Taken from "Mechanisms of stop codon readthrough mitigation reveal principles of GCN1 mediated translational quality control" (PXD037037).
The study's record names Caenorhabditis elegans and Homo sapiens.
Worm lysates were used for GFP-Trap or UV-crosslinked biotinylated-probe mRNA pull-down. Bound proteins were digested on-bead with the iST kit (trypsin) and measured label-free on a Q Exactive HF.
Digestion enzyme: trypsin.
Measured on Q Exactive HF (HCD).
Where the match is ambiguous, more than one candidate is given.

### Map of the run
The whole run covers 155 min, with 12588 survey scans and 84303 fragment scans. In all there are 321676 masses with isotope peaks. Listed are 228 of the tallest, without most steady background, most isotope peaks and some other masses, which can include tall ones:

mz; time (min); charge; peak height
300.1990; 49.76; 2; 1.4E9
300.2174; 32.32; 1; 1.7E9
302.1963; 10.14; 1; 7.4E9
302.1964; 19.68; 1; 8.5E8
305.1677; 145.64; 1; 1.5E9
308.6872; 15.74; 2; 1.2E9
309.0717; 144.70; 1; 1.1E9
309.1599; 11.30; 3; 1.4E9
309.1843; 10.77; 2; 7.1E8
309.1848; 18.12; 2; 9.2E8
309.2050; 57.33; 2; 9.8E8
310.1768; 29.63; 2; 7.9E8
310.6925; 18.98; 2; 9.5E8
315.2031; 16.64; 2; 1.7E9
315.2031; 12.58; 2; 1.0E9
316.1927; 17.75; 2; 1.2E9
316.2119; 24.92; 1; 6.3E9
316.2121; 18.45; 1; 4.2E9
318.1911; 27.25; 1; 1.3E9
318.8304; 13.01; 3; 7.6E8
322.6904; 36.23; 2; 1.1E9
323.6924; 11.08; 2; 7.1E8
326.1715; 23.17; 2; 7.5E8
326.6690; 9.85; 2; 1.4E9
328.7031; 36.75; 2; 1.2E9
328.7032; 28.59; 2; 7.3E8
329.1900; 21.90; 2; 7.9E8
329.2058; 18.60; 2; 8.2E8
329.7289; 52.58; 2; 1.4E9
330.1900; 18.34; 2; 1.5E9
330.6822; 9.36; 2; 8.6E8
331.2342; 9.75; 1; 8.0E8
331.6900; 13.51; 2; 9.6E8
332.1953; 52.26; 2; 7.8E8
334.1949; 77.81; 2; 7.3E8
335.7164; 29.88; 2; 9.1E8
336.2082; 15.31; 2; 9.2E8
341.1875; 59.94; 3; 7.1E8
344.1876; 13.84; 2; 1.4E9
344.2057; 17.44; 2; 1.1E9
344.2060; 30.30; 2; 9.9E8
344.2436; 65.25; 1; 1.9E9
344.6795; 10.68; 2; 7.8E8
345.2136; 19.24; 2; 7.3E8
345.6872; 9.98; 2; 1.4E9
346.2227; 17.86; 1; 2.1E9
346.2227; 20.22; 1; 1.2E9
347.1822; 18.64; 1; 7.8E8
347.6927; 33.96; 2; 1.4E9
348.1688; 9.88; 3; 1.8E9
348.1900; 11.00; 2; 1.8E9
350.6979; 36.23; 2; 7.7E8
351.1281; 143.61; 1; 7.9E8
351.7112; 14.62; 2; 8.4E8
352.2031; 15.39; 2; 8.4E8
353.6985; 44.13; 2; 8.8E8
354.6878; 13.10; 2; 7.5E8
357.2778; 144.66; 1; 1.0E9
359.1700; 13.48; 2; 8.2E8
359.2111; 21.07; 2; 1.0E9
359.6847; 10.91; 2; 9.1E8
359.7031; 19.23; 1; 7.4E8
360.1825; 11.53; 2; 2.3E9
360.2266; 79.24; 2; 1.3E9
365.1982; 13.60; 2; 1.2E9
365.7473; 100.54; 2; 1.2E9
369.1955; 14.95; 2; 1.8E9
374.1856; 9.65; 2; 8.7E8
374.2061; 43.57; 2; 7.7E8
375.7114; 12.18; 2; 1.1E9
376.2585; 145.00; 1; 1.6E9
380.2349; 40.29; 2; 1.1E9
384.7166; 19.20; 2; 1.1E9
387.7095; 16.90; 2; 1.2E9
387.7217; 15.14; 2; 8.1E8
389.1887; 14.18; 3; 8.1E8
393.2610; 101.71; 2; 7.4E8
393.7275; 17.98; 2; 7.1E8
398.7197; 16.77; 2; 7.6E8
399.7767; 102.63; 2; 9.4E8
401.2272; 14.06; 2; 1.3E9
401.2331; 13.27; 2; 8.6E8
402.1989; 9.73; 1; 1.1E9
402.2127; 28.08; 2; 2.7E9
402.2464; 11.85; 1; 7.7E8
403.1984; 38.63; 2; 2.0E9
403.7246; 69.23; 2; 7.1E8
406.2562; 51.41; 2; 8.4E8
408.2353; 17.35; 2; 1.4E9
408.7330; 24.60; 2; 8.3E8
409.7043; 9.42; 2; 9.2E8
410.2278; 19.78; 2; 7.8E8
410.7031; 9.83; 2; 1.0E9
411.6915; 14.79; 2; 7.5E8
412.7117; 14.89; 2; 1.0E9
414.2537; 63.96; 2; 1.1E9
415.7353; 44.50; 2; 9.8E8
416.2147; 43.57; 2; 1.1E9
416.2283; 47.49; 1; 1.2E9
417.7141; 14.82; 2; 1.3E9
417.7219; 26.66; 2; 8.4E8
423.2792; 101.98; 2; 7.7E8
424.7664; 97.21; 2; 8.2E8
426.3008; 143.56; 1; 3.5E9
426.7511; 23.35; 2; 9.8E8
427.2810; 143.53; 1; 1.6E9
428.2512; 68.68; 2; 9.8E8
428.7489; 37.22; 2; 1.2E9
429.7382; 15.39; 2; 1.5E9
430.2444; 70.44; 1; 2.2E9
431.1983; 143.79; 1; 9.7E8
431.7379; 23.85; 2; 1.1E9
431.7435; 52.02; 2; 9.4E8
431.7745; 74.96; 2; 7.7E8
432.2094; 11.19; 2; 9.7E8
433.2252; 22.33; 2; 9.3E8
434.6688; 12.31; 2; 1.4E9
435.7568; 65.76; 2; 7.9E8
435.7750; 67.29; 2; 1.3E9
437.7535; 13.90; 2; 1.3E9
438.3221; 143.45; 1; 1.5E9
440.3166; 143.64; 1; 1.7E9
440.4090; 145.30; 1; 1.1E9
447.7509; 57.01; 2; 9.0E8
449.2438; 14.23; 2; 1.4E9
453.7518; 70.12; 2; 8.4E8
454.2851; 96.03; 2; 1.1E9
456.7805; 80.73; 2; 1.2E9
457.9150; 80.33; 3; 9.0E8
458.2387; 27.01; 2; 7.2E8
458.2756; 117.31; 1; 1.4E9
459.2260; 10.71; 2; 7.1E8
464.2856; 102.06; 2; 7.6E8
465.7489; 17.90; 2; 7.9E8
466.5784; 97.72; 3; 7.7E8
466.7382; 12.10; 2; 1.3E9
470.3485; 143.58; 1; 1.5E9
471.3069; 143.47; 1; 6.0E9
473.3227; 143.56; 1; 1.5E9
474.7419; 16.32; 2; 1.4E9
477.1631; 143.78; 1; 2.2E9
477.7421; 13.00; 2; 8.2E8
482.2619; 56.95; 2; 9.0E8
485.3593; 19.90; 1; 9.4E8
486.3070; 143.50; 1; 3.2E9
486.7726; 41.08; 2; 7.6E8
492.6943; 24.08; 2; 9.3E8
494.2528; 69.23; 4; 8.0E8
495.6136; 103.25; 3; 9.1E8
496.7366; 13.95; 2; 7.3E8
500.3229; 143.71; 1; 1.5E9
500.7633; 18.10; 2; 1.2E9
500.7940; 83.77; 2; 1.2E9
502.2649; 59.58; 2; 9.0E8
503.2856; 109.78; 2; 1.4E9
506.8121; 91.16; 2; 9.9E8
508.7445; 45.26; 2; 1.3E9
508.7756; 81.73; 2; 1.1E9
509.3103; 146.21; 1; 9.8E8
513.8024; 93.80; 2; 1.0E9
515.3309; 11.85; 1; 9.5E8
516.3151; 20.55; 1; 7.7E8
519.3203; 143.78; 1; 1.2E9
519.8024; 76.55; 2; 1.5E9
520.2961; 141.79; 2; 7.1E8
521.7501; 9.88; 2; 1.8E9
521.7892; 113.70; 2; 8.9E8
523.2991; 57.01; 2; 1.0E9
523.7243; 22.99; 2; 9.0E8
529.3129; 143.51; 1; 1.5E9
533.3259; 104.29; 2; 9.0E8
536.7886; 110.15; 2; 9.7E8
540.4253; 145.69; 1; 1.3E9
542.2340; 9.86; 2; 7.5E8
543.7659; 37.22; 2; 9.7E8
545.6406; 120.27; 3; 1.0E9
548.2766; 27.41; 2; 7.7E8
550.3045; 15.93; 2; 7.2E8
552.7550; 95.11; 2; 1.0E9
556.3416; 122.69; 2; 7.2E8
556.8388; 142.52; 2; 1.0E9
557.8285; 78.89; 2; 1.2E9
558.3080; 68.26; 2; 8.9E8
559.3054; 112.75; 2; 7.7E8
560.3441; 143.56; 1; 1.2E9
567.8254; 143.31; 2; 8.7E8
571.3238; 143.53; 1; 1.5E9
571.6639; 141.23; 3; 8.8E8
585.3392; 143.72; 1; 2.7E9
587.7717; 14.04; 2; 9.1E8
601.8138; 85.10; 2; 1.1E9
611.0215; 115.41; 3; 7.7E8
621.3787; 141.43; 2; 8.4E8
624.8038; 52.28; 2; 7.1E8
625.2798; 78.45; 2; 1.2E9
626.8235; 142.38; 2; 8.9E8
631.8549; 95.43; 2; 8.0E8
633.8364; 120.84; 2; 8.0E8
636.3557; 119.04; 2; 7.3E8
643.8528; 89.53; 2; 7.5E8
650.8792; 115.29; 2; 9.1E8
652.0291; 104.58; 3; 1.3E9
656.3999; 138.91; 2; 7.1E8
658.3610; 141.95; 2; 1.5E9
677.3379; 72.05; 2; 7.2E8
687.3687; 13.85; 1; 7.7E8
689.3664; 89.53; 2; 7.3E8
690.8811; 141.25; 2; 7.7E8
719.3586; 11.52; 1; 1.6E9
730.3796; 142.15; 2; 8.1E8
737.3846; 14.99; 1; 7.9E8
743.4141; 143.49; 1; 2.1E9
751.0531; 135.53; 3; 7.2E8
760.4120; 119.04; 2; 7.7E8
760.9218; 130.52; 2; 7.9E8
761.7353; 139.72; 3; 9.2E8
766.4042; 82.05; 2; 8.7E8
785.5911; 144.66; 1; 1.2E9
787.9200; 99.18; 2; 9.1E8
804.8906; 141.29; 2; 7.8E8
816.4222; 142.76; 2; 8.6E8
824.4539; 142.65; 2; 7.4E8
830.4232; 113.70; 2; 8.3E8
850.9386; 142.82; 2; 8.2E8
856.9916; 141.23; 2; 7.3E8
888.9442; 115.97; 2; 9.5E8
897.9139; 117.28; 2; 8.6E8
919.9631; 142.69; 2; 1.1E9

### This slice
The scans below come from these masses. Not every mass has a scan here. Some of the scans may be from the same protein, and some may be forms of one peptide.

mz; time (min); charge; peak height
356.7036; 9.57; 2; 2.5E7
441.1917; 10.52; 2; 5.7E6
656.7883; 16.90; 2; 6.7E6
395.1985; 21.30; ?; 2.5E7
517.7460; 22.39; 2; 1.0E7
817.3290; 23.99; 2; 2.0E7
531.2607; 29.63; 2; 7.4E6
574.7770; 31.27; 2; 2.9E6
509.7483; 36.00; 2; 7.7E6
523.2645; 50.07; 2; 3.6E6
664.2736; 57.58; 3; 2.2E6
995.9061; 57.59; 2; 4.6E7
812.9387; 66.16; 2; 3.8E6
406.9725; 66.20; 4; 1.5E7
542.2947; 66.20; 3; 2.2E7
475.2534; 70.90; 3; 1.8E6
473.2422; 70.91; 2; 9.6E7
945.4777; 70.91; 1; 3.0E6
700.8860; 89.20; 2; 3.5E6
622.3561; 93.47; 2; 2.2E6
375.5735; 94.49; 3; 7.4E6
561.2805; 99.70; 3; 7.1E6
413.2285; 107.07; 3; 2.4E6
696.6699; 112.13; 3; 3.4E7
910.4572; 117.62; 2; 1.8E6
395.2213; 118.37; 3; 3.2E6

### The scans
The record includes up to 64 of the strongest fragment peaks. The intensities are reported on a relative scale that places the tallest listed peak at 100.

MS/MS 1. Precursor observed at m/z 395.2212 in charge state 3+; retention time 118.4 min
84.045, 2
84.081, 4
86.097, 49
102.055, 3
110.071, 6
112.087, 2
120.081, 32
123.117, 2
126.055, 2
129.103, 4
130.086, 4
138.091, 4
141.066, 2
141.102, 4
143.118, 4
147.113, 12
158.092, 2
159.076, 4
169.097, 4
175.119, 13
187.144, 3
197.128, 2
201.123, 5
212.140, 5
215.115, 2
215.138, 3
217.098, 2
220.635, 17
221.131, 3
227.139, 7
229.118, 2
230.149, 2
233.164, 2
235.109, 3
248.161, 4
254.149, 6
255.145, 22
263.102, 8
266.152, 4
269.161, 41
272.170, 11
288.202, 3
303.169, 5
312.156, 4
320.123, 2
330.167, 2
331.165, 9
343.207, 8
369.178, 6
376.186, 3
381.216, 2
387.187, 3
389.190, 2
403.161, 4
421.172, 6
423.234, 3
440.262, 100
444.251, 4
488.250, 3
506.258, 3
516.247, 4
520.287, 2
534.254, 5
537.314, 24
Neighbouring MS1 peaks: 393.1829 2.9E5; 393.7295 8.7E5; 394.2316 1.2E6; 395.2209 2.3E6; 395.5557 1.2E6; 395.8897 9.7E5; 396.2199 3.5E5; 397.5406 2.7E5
Peak assignments: y4 (440.262); imm(L/I) (86.097); y5 2+ (269.161); imm(F) (120.081); y5 (537.314); y2-NH3 (255.145); y4 2+ (220.635); y1 (175.119); y2 (272.170); y3 (343.207); b2 (263.102); DL-CO internal (201.123); b5 (534.254); PA internal (169.097); DLT-H2O internal (312.156); PPA internal (266.152); b5-H2O (516.247); PA-CO internal (141.102); TG internal (159.076); LT-CO internal (187.144); LT internal (215.138); y4-NH3 (423.234); b3 (376.186); DLTG internal (387.187); a2 (235.109); a5 (506.258); y1-NH3 (158.092); DL internal (229.118); y5-NH3 (520.287); imm(R-NH3) (112.087); DLT internal (330.167); LT-H2O internal (197.128); TG-H2O internal (141.066)
Candidates, best first:
#1 FDLTGLPPAPR, 60%
#2 FDLTGIPPAPR, 35%
The I/L forms fit the peaks equally well.
Source protein: Heat shock 70 kDa protein C (hsp-3, P27420) (or a close relative)

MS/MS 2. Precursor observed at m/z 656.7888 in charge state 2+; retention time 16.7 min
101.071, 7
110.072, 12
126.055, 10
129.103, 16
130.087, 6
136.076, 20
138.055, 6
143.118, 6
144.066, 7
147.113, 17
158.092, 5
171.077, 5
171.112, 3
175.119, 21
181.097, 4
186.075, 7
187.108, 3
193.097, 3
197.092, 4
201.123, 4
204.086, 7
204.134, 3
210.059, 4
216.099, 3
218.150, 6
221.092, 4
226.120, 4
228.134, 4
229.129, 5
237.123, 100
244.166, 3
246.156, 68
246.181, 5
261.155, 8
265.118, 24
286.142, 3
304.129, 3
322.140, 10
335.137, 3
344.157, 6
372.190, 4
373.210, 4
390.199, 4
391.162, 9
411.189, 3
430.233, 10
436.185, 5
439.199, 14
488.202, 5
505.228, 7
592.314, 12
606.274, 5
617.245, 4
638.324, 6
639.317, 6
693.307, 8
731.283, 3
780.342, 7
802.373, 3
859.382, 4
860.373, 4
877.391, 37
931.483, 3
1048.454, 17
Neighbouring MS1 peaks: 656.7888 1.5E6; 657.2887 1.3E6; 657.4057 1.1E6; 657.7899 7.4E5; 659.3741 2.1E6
Peak assignments: a2 (237.123); y8 (877.391); b2 (265.118); imm(Y) (136.076); y10 (1048.454); y1 (147.113); y1-H2O (129.103); y8 2+ (439.199); b3 (322.140); y6 (693.307); y2 (261.155); y7 (780.342); y4 (505.228); y1-NH3 (130.087); y4-NH3 (488.202); y5 (606.274); b4 (436.185); PSSTDE internal (617.245); y3-H2O (372.190); y3 (390.199); y8-NH3 (860.373); y8-H2O (859.382); YG internal (221.092); YG-CO internal (193.097); b3-H2O (304.129); YGN internal (335.137)
Candidates, best first:
#1 TYGNPSSTDENK, 99%
Source protein: Letm1 RBD domain-containing protein (CELE_F30F8.9, Q8I4K3)

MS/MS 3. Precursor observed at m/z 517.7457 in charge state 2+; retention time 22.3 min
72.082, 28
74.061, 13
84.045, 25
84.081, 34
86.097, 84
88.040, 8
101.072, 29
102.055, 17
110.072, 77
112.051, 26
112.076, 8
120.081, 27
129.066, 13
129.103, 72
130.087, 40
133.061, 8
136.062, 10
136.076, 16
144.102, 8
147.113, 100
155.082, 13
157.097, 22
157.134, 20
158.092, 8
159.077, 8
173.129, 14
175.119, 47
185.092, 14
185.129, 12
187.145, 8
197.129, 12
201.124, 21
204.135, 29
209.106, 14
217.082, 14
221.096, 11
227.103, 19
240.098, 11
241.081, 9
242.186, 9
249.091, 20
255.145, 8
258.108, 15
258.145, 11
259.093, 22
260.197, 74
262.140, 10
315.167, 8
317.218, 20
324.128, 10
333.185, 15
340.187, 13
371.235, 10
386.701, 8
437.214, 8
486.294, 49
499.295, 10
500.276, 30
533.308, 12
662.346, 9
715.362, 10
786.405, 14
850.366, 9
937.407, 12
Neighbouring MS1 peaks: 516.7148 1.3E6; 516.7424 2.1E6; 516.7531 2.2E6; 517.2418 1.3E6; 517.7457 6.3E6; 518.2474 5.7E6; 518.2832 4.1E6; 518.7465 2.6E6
Peak assignments: y1 (147.113); imm(L/I) (86.097); y2 (260.197); y1-H2O (129.103); y4 (486.294); y1-NH3 (130.087); imm(K-NH3) (84.081); imm(E-H2O) (84.045); b2 (249.091); imm(E) (102.055); y7 (786.405); b2-CH4SO (185.092); PEL internal (340.187); imm(T) (74.061); a2 (221.096); y6 (715.362); y2-H2O (242.186); imm(D) (88.040)
Candidates, best first:
#1 M[Oxidation]TANDPELK, 99%
Source protein: ER membrane protein complex subunit 7 homolog (C35D10.1, Q8WQG1)

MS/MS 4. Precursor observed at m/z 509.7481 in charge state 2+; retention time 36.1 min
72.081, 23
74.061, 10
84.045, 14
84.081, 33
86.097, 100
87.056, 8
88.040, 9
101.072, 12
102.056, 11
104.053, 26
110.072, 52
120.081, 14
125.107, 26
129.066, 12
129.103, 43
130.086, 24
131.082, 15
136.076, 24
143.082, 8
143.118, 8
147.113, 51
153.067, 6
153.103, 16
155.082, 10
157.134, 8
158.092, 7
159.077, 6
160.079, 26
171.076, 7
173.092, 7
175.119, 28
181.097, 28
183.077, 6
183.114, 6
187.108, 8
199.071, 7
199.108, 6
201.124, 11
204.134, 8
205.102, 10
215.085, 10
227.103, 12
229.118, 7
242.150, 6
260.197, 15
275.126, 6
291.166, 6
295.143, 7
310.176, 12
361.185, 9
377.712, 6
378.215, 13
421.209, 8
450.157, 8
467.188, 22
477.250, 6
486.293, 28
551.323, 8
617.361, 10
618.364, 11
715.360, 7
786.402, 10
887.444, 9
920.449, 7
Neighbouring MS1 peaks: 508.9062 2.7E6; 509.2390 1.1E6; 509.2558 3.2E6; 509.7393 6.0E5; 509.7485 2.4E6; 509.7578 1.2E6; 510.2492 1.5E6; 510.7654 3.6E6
Relative to scan 3, this peptide measures about 16.00 Da lighter. The peaks in common include scan 3's y1, y2, y4, y6 and y7.
Peak assignments: imm(L/I) (86.097); y1 (147.113); y1-H2O (129.103); imm(K-NH3) (84.081); y4 (486.293); imm(M) (104.053); y1-NH3 (130.086); y2 (260.197); imm(E-H2O) (84.045); imm(E) (102.056); y7 (786.402); a2 (205.102); imm(T) (74.061); b2-H2O (215.085); imm(D) (88.040); y8 (887.444); imm(N) (87.056); y6 (715.360)
Candidates, best first:
#1 MTANDPELK, 99%
Source protein: ER membrane protein complex subunit 7 homolog (C35D10.1, Q8WQG1)

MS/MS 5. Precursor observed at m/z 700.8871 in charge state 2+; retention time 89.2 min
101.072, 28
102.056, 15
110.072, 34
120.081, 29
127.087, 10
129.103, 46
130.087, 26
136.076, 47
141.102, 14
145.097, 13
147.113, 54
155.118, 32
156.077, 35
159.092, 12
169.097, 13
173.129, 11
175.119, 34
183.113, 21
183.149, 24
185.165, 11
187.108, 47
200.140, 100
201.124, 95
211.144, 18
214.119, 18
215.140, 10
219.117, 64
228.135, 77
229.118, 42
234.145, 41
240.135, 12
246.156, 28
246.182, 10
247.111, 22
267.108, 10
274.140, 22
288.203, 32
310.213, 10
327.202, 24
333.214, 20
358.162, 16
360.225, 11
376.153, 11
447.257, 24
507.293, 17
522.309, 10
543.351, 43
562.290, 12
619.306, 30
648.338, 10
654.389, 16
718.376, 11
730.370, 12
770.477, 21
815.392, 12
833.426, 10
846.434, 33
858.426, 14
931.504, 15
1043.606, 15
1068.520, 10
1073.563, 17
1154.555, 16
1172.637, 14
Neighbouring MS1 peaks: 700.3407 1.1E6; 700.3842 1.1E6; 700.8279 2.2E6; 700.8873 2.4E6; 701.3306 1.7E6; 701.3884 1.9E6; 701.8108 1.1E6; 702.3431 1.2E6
Peak assignments: a2 (201.124); y1 (147.113); y1-H2O (129.103); y5 (543.351); b2 (229.118); y2 (234.145); imm(Q) (101.072); y1-NH3 (130.087); y6-H2O 2+ (327.202); y7 (770.477); y3 (333.214); b3 (358.162); y6-NH3 (654.389); y9 (1043.606); imm(E) (102.056); b7 (858.426); b6 (730.370); PIV internal (310.213); y9 2+ (522.309)
Candidates, best first:
#1 DLESK[Carboxymethyl]VQPIVSK, 70%
#2 something else, 30%
Source protein: Heat shock 70 kDa protein C (hsp-3, P27420), if the peptide is right

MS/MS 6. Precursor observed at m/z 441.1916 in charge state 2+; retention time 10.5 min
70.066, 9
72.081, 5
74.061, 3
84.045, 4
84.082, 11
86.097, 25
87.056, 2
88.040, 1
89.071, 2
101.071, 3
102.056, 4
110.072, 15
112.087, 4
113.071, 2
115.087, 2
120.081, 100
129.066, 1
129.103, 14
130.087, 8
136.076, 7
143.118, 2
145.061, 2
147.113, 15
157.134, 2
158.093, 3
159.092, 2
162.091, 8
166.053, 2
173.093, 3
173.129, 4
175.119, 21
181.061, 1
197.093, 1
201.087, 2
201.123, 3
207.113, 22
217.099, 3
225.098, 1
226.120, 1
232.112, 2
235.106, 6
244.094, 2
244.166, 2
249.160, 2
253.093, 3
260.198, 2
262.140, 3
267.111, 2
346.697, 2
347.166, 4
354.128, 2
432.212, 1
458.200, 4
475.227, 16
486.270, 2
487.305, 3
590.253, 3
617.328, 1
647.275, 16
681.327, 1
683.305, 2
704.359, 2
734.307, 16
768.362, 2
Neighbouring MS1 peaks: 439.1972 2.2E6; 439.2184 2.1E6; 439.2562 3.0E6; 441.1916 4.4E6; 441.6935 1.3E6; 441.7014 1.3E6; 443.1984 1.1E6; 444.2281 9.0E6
Peak assignments: imm(F) (120.081); a2 (207.113); y1 (175.119); y7 (734.307); y6 (647.275); y4 (475.227); b2 (235.106); y3 (347.166); imm(Q-NH3) (84.045); imm(R-NH3) (112.087); y4-NH3 (458.200); y1-NH3 (158.093); imm(Q) (101.071); y5 (590.253); b2-H2O (217.099); SG internal (145.061); DQ internal (244.094); imm(D) (88.040)
Candidates, best first:
#1 FSGDQGDR, 99%
Source protein: Heat shock 70 kDa protein C (hsp-3, P27420)

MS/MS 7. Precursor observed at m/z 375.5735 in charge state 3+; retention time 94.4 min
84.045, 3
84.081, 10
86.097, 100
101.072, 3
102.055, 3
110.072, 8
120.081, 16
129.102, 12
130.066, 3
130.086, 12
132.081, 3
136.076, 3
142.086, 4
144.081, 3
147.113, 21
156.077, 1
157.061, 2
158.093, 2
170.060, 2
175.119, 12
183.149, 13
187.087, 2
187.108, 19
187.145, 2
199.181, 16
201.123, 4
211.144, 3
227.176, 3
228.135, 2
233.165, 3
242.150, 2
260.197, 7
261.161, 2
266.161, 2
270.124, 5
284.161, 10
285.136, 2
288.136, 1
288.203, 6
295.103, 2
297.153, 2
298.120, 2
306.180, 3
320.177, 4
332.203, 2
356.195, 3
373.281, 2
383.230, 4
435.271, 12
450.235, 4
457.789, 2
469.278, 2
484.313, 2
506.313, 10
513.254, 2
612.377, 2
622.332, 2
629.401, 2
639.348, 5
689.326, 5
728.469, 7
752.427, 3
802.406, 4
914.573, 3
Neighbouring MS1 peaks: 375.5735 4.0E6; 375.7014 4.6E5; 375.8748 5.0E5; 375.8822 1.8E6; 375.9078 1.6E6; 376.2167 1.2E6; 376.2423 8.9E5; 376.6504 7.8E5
Peak assignments: imm(L/I) (86.097); y1 (147.113); LI-CO internal (199.181); a2 (183.149); y1-NH3 (130.086); y1-H2O (129.102); imm(K-NH3) (84.081); y8 2+ (506.313); PK[Carboxymethyl] internal (284.161); y6 (728.469); y2 (260.197); PK[Carboxymethyl]VQQ internal (639.348); PK[Carboxymethyl]V internal (383.230); b2 (211.144); b6 (752.427); imm(Q-NH3) (84.045); imm(Q) (101.072); y7 (914.573); VQQ internal (356.195); LI internal (227.176); y5 (629.401); y3 2+ (187.145); VQQL internal (469.278); QL internal (242.150); y4-NH3 (484.313); y5-NH3 (612.377); y3 (373.281); y7 2+ (457.789); VQ internal (228.135)
Candidates, best first:
#1 IPK[Carboxymethyl]VQQLIK, 75%
#2 something else, 25%
Source protein: Heat shock 70 kDa protein C (hsp-3, P27420) (or a close relative), if the peptide is right

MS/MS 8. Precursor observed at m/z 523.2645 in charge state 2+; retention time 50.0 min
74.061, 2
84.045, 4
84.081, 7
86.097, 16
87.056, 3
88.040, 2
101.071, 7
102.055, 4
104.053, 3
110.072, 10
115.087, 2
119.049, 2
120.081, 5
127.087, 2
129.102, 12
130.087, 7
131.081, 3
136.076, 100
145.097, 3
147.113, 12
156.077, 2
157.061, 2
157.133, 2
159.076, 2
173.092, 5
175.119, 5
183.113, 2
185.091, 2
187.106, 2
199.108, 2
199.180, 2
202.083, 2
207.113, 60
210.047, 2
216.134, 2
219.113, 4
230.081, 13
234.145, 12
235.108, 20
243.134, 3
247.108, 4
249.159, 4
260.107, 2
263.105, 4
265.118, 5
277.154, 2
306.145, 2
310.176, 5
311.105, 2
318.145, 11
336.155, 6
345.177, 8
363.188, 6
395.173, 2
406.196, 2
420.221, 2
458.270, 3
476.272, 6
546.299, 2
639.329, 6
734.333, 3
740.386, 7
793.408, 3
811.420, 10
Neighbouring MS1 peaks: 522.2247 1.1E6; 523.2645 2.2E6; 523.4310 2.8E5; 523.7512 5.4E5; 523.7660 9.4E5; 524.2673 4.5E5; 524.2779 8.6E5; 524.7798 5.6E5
Peak assignments: imm(Y) (136.076); a2 (207.113); b2 (235.108); imm(L/I) (86.097); y1-H2O (129.102); y1 (147.113); y2 (234.145); YAT-H2O internal (318.145); y7 (811.420); y3-H2O (345.177); y1-NH3 (130.087); y6 (740.386); imm(K-NH3) (84.081); y3 (363.188); y4 (476.272); YAT internal (336.155); TY internal (265.118); AT internal (173.092); TY-H2O internal (247.108); imm(E-H2O) (84.045); YI-CO internal (249.159); imm(E) (102.055); AT-CO internal (145.097); y7-H2O (793.408); IE internal (243.134); imm(T) (74.061); YI internal (277.154); y2-H2O (216.134); b3 (306.145); YIE internal (406.196)
Candidates, best first:
#1 AYATYIESK, 99%
Source protein: Transcellular chaperone signaling (X)cross tissue (txt-17, Q19616)

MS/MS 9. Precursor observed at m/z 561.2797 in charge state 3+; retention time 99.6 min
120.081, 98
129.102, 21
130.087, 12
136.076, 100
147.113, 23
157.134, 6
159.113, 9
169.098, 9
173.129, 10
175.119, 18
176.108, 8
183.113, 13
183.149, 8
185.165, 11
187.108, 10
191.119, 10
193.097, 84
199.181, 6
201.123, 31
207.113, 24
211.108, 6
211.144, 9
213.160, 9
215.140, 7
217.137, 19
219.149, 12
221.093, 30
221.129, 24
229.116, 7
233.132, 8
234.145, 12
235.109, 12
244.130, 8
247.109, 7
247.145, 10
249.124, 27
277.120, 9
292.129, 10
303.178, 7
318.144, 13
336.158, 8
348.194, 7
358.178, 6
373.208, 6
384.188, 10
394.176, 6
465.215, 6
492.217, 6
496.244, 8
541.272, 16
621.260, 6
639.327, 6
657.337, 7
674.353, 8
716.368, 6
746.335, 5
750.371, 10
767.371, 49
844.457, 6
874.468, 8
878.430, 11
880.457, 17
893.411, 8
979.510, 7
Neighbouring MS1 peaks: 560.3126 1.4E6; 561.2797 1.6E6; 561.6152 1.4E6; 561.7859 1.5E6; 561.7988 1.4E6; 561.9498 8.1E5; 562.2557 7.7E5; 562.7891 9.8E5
Peak assignments: imm(Y) (136.076); imm(F) (120.081); a2 (193.097); y6 (767.371); b2 (221.093); TF internal (249.124); YA-CO internal (207.113); TF-CO internal (221.129); y1 (147.113); y1-H2O (129.102); y7 (880.457); y4 (541.272); AYT-H2O internal (318.144); y1-NH3 (130.087); YA internal (235.109); FV-CO internal (219.149); VL-CO internal (185.165); FV internal (247.145); y6 2+ (384.188); b3 (292.129); VL internal (213.160); LP internal (211.144); AYT internal (336.158); LP-CO internal (183.149); TFV internal (348.194); y8 (979.510); PEHQE internal (621.260); PEHQ internal (492.217)
Candidates, best first:
#1 GYAYTFVLPEHQEK, 99%
Source protein: RNA helicase (ddx-46, Q965K2)

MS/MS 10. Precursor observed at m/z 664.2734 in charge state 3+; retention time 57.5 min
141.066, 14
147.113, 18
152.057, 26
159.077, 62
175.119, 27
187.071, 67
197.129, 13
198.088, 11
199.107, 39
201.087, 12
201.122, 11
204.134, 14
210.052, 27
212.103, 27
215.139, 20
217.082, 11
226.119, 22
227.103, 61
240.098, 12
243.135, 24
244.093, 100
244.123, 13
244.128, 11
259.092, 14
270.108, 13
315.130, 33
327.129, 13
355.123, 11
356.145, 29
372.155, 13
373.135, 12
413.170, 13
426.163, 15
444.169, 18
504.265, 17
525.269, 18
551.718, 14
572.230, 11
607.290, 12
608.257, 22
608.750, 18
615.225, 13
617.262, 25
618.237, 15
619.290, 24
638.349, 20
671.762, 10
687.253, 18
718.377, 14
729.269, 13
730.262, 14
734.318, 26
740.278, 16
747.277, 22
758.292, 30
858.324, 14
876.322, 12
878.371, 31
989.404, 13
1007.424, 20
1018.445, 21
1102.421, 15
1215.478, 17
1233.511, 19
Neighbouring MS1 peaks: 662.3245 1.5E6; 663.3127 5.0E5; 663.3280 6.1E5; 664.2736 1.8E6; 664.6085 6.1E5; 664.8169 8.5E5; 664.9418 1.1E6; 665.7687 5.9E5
Peak assignments: b3 (244.093); b2 (187.071); a2 (159.077); PE internal (227.103); PE-CO internal (199.107); b4 (315.130); y8 (878.371); b9 (758.292); PEE internal (356.145); y6 (734.318); y11 2+ (617.262); y5 (619.290); y2-H2O (243.135); y11-H2O 2+ (608.257); y9 (1007.424); y11 (1233.511); b8 (687.253); y11-NH3 2+ (608.750); y4 (504.265); b9-H2O (740.278); EE internal (259.092); b5 (372.155); PEEGSD internal (615.225); y4-NH3 2+ (244.123); y9-H2O (989.404); GGEE internal (373.135); EA internal (201.087); DK internal (244.128)
Candidates, best first:
#1 DAGAGGEEAPEEGSDDKDEL, 99%
Source protein: Heat shock 70 kDa protein C (hsp-3, P27420)

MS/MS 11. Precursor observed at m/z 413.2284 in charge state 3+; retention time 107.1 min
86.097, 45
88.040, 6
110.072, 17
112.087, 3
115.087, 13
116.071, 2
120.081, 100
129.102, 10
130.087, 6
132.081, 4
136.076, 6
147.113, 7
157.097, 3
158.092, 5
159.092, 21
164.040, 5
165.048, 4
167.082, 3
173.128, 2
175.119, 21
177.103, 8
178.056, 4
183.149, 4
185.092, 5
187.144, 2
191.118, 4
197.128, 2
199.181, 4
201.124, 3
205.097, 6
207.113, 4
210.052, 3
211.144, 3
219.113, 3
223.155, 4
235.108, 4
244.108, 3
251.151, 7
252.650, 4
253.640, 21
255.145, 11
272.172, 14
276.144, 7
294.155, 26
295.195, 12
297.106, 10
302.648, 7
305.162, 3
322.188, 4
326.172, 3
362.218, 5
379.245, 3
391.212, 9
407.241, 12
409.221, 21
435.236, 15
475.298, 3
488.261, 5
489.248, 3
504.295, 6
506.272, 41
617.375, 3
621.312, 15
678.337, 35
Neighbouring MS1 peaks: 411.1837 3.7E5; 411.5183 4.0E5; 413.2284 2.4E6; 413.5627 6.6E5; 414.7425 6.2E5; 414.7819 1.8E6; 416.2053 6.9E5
Peak assignments: imm(F) (120.081); imm(L/I) (86.097); y4 (506.272); b3 (294.155); y4 2+ (253.640); y1 (175.119); y3 (409.221); imm(H) (110.072); b4 (407.241); a2 (129.102); y3-H2O (391.212); b3-H2O (276.144); HL internal (251.151); b5 (504.295); imm(D) (88.040); y1-NH3 (158.092); y4-H2O (488.261); PS internal (185.092); SF internal (235.108); y2 (322.188); b5 2+ (252.650); HL-CO internal (223.155); LP-CO internal (183.149); SF-CO internal (207.113); a4 (379.245); imm(R-NH3) (112.087); b6 (617.375); PS-H2O internal (167.082); y4-NH3 (489.248); LP internal (211.144); y2-NH3 (305.162); b2 (157.097); PLD internal (326.172)
Candidates, best first:
#1 GVHLPLDPSFR, 99%
Source protein: Phosphatidylinositol 3-kinase catalytic subunit type 3 (vps-34, Q9TXI7)

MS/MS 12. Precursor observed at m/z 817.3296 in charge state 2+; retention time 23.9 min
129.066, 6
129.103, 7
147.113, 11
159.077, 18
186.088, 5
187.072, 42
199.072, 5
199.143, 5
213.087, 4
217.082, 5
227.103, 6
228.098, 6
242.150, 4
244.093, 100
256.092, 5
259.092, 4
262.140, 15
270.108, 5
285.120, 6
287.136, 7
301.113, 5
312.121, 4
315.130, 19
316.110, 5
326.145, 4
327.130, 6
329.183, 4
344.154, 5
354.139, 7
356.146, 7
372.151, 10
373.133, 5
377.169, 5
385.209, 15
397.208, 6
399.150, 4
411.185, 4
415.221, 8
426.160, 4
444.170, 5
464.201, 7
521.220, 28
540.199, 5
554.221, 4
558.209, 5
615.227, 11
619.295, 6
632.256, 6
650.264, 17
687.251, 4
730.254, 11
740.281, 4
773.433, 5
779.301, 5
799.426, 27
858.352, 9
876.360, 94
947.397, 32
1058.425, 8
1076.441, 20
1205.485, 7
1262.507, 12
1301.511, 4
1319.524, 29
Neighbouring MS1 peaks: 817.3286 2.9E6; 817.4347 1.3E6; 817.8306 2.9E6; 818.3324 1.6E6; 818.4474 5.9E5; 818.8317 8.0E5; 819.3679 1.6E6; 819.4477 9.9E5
Compared with scan 10, the neutral mass is about 357.15 Da lighter. The peaks in common include that scan's b2, b3, b4 and b5. Shifted by that mass: scan 10's y4 to 147.113 (y1 here), y5 to 262.140 (y2 here), y6 to 377.169 (y3 here), y8 to 521.220 (y5 here), y9 to 650.264 (y6 here).
Peak assignments: b3 (244.093); y8 (876.360); b2 (187.072); y9 (947.397); y13 (1319.524); y5 (521.220); y10 (1076.441); b4 (315.130); a2 (159.077); y6 (650.264); y2 (262.140); y12 (1262.507); PEEGSD internal (615.227); y1 (147.113); b5 (372.151); y8-H2O (858.352); y10-H2O (1058.425); PEE internal (356.146); y1-H2O (129.103); a4 (287.136); b5-H2O (354.139); y11 (1205.485); y4 (464.201); AG internal (129.066); y6-H2O (632.256); PE internal (227.103); GGEE internal (373.133); GAG internal (186.088); y3 (377.169); y7 (779.301); y13-H2O (1301.511); b9-H2O (740.281); EE internal (259.092)
Candidates, best first:
#1 DAGAGGEEAPEEGSDDK, 99%
Source protein: Heat shock 70 kDa protein C (hsp-3, P27420)

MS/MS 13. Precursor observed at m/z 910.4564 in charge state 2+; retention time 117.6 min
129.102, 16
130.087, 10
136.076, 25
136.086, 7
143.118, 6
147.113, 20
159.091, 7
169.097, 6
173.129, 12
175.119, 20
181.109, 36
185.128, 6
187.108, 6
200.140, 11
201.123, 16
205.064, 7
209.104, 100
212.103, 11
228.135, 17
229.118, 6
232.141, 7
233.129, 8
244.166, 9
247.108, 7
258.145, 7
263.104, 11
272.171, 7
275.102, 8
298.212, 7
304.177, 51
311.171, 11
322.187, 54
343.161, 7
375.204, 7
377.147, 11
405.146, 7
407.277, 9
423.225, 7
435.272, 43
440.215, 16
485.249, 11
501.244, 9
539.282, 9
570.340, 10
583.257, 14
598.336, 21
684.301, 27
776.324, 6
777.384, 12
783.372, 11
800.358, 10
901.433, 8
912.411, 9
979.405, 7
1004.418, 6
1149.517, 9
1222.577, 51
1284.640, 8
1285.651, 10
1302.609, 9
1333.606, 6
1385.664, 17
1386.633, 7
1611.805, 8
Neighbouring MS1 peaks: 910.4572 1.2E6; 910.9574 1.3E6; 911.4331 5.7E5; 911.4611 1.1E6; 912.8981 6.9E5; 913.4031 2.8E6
Peak assignments: b2 (209.104); b3 (322.187); y10 (1222.577); b3-H2O (304.177); b4 (435.272); a2 (181.109); y5 (684.301); imm(Y) (136.076); b5 (598.336); y1 (147.113); PNVE internal (440.215); VT internal (201.123); y1-H2O (129.102); y4 (583.257); VT-CO internal (173.129); PNV internal (311.171); PN internal (212.103); y6 (783.372); y1-NH3 (130.087); a5 (570.340); y7 (912.411); a4 (407.277); PNVEV internal (539.282); y13 (1611.805); ALL internal (298.212); y3 (423.225); y2-H2O (258.145); NVE internal (343.161); VE internal (229.118); AL internal (185.128)
Candidates, best first:
#1 HALLYPNVEVTC[Carbamidomethyl]FEK, 99%
Source protein: Flavin-containing monooxygenase (fmo-3, G5ECJ8)

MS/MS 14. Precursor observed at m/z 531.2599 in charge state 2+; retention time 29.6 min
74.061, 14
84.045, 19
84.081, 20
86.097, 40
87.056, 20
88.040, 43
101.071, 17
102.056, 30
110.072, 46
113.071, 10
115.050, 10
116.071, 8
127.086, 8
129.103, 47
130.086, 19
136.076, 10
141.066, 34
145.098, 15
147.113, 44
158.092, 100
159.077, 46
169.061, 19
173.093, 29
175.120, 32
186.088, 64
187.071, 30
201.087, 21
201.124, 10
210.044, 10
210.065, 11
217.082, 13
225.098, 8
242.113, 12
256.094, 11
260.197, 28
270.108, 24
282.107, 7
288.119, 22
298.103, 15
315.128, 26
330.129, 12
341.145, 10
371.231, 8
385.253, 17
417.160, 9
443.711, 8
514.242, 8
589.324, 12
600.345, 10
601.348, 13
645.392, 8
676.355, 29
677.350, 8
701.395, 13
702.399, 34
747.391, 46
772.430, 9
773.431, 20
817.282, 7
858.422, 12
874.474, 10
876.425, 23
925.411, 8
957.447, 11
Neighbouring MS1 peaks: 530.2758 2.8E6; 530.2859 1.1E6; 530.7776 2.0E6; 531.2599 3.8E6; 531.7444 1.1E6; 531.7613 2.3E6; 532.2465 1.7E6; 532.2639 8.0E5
Peak assignments: a2 (158.092); b2 (186.088); y1-H2O (129.103); y7 (747.391); y1 (147.113); imm(L/I) (86.097); imm(E) (102.056); y6 (676.355); y2 (260.197); b3 (315.128); EAS-H2O internal (270.108); y8 (876.425); EAS internal (288.119); imm(K-NH3) (84.081); a1 (87.056); y1-NH3 (130.086); b2-NH3 (169.061); imm(E-H2O) (84.045); b3-NH3 (298.103); AEE internal (330.129); y8-H2O (858.422); y5 (589.324); SAEE internal (417.160); y3-H2O (371.231)
Candidates, best first:
#1 NAEASAEELK, 99%
Source protein: Heat shock 70 kDa protein C (hsp-3, P27420)

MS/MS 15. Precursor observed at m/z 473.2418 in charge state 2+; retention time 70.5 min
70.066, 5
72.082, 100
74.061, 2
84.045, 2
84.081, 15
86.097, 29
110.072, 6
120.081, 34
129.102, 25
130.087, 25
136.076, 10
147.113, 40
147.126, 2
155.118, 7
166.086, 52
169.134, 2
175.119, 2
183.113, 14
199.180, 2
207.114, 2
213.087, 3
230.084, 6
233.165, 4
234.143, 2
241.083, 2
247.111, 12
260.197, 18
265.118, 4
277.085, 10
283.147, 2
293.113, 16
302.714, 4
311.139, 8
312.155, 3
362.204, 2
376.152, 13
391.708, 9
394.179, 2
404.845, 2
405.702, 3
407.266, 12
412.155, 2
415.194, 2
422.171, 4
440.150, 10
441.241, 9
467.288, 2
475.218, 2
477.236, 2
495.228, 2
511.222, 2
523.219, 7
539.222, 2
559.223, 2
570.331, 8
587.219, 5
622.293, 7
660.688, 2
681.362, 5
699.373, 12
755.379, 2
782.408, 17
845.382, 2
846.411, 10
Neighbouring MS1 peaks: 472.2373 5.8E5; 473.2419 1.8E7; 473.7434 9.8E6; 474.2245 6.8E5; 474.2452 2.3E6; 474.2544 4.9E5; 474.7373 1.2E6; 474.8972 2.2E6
Peak assignments: imm(V) (72.082); y1 (147.113); imm(F) (120.081); imm(L/I) (86.097); y1-H2O (129.102); y1-NH3 (130.087); y2 (260.197); y6-CH4SO (782.408); EY internal (293.113); imm(K-NH3) (84.081); b2-CH4SO (183.113); b3 (376.152); y5 (699.373); b2 (247.111); y3 (407.266); y6 (846.411); M[Oxidation]EY internal (440.150); M[Oxidation]E internal (277.085); imm(Y) (136.076); precursor-CH4SO 2+ (441.241); YF internal (311.139); y4 (570.331); M[Oxidation]EYF internal (587.219); y5-H2O (681.362); EY-CO internal (265.118); b3-CH4SO (312.155); b4 (539.222); y6-NH3 2+ (415.194); YF-CO internal (283.147); imm(E-H2O) (84.045); b4-CH4SO (475.218); a4 (511.222)
Candidates, best first:
#1 VM[Oxidation]EYFIK, 99%
Source protein: Heat shock 70 kDa protein C (hsp-3, P27420) (or a close relative)

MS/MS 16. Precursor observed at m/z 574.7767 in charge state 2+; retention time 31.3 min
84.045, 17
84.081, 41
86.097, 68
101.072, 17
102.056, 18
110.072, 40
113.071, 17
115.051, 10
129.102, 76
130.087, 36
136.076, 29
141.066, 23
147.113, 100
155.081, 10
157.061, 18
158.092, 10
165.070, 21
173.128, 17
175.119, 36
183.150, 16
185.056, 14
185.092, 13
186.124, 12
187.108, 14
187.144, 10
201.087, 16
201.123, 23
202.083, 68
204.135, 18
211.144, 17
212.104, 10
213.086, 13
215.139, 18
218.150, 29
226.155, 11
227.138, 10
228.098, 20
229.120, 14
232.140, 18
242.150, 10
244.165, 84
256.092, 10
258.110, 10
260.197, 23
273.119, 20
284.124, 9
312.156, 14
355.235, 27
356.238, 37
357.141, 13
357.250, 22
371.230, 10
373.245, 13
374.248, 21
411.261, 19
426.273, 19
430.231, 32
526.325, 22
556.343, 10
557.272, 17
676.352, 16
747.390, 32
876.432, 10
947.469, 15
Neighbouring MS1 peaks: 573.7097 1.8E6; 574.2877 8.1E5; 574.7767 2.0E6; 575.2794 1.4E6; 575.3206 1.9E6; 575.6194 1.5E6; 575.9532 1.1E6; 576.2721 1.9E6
Relative to scan 14, the neutral mass is about 87.03 Da heavier. Recurring here: scan 14's y1, y2, y6, y7 and y8. Moved by the same mass: scan 14's b2 to 273.119 (b3 here).
Peak assignments: y1 (147.113); y1-H2O (129.102); b2 (202.083); imm(L/I) (86.097); imm(K-NH3) (84.081); y1-NH3 (130.087); y7 (747.390); y2 (260.197); b3 (273.119); imm(E) (102.056); imm(E-H2O) (84.045); y6 (676.352); y9 (947.469); b2-NH3 (185.056); b3-NH3 (256.092); y3-H2O (371.230); y8 (876.432)
Candidates, best first:
#1 SNAEASAEELK, 99%
Source protein: Heat shock 70 kDa protein C (hsp-3, P27420)

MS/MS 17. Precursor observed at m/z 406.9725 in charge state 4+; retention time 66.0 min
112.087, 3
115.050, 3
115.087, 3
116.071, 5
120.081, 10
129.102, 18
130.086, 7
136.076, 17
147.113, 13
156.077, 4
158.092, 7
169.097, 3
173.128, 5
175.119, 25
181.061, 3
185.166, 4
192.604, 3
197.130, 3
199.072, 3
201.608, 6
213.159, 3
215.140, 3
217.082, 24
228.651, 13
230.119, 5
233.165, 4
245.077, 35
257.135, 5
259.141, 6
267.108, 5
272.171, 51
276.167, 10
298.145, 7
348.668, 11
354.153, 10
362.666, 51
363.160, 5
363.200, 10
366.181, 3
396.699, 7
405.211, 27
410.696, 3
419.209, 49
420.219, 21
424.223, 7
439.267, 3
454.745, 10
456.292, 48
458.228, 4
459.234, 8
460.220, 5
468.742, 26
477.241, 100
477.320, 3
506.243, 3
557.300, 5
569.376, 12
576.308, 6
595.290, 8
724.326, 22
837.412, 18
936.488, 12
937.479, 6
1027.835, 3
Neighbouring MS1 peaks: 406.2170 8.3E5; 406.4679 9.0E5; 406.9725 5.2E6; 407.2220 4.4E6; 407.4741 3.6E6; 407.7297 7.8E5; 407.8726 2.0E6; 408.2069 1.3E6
Peak assignments: y5 (477.241); b6 2+ (362.666); b7 2+ (419.209); b8 2+ (468.742); y1 (175.119); b6 (724.326); y4 (420.219); b7 (837.412); y3 (363.200); b6-NH3 2+ (354.153); y2 (276.167); y5-H2O (459.234); b5 (595.290); y1-NH3 (158.092); b5 2+ (298.145); y4-H2O 2+ (201.608); y6 (576.308); y2-NH3 (259.141); y5-H2O 2+ (230.119); y5-NH3 (460.220); HE internal (267.108); IV-CO internal (185.166); b4 (458.228); IV internal (213.159); b7-NH3 2+ (410.696); GG internal (115.050); imm(R-NH3) (112.087)
Candidates, best first:
#1 KDDVHEIVLVGGSTR, 99%
Source protein: Heat shock 70 kDa protein C (hsp-3, P27420)

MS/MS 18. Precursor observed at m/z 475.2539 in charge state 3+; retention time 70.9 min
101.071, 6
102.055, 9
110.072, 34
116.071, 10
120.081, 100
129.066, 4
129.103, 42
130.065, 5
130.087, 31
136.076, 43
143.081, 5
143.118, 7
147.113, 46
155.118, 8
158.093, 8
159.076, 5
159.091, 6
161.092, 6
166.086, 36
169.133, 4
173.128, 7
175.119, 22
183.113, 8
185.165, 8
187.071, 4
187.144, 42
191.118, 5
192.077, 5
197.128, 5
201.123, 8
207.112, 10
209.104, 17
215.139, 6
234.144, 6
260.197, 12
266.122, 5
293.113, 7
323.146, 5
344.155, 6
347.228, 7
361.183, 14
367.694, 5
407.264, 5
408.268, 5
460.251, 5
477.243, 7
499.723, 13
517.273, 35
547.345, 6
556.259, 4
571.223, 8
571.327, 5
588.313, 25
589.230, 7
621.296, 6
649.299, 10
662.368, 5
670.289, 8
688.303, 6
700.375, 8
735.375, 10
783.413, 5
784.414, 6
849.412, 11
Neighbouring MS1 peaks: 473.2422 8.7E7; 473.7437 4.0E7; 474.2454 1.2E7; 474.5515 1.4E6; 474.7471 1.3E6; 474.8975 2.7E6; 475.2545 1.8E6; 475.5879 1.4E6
Peak assignments: y1 (147.113); imm(Y) (136.076); y1-H2O (129.103); y9 2+ (517.273); y1-NH3 (130.087); a2 (207.112); b5 (649.299); imm(E) (102.055); y3 (347.228); y5 (547.345); a5 (621.296); y6 (662.368)
Candidates, best first:
#1 AYREELDSITVK, 99%
Source protein: RNA helicase (ddx-46, Q965K2)

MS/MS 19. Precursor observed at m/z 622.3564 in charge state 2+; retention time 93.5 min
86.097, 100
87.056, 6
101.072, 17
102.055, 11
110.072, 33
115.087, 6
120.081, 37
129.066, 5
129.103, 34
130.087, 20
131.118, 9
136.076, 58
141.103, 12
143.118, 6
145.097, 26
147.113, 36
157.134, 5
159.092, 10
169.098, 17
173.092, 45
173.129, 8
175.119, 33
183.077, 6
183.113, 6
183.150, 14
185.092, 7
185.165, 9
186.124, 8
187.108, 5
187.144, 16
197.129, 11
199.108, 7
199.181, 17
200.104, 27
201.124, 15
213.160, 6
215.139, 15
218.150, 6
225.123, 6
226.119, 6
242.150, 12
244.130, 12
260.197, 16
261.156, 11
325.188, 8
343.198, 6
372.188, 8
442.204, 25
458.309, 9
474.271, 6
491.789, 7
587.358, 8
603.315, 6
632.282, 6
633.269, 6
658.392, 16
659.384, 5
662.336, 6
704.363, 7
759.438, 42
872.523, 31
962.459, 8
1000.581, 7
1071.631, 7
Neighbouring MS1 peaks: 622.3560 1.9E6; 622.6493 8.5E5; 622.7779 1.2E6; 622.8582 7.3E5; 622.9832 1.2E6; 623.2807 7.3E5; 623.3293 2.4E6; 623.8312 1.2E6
Peak assignments: imm(L/I) (86.097); b2 (173.092); y7 (759.438); y1 (175.119); y8 (872.523); a2 (145.097); imm(Q) (101.072); y6 (658.392); b3 (244.130); imm(E) (102.055); y4 (458.309); y5 (587.358); b4 (372.188); QLT-H2O internal (325.188); y9-H2O 2+ (491.789); y9 (1000.581); QLT internal (343.198); b3-H2O (226.119)
Candidates, best first:
#1 TAAQLTAEAVLR, 99%
Source protein: RNA helicase (ddx-46, Q965K2)

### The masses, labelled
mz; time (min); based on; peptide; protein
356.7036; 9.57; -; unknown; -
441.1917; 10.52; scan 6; FSGDQGDR; hsp-3
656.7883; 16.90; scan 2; TYGNPSSTDENK; Letm1 RBD domain-containing protein (Q8I4K3)
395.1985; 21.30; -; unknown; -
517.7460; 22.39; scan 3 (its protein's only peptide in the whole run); M[Oxidation]TANDPELK; C35D10.1 (rests on one peptide)
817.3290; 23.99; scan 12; DAGAGGEEAPEEGSDDK; hsp-3
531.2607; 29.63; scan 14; NAEASAEELK; hsp-3
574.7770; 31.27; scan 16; SNAEASAEELK; hsp-3
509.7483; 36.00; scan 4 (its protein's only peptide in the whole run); MTANDPELK; C35D10.1 (rests on one peptide)
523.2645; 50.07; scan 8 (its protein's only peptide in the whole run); AYATYIESK; txt-17 (rests on one peptide)
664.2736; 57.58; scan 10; DAGAGGEEAPEEGSDDKDEL; hsp-3
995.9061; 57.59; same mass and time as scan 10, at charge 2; DAGAGGEEAPEEGSDDKDEL; hsp-3
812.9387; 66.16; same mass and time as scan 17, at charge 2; KDDVHEIVLVGGSTR; hsp-3
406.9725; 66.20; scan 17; KDDVHEIVLVGGSTR; hsp-3
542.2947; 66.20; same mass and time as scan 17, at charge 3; KDDVHEIVLVGGSTR; hsp-3
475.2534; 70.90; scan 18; AYREELDSITVK; ddx-46
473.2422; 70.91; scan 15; VM[Oxidation]EYFIK; hsp-3 (or a close relative)
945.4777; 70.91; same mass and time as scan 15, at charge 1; VM[Oxidation]EYFIK; hsp-3 (or a close relative)
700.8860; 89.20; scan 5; DLESK[Carboxymethyl]VQPIVSK (uncertain); hsp-3, if the peptide is right
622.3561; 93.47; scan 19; TAAQLTAEAVLR; ddx-46
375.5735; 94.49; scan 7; IPK[Carboxymethyl]VQQLIK (uncertain); hsp-3 (or a close relative), if the peptide is right
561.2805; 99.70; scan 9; GYAYTFVLPEHQEK; ddx-46
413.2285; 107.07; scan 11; GVHLPLDPSFR; vps-34
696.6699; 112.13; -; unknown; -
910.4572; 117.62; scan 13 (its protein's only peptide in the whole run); HALLYPNVEVTC[Carbamidomethyl]FEK; fmo-3 (rests on one peptide)
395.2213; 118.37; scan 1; FDLTGLPPAPR (I or L uncertain); hsp-3 (or a close relative)

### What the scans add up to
- Scans 1, 6, 10, 12, 14, 15, 16 and 17: 8 peptides of Heat shock 70 kDa protein C (hsp-3, P27420). These scans cover residues 73-80, 267-273, 358-372, 487-497, 612-622 and 642-661 of its 661 residues. 2 of the peptides could also come from a close relative. Scans 5 and 7 may belong here too.
- Scans 9, 18 and 19: 3 peptides of RNA helicase (ddx-46, Q965K2). These scans cover residues 284-295, 650-663 and 814-825 of its 970 residues.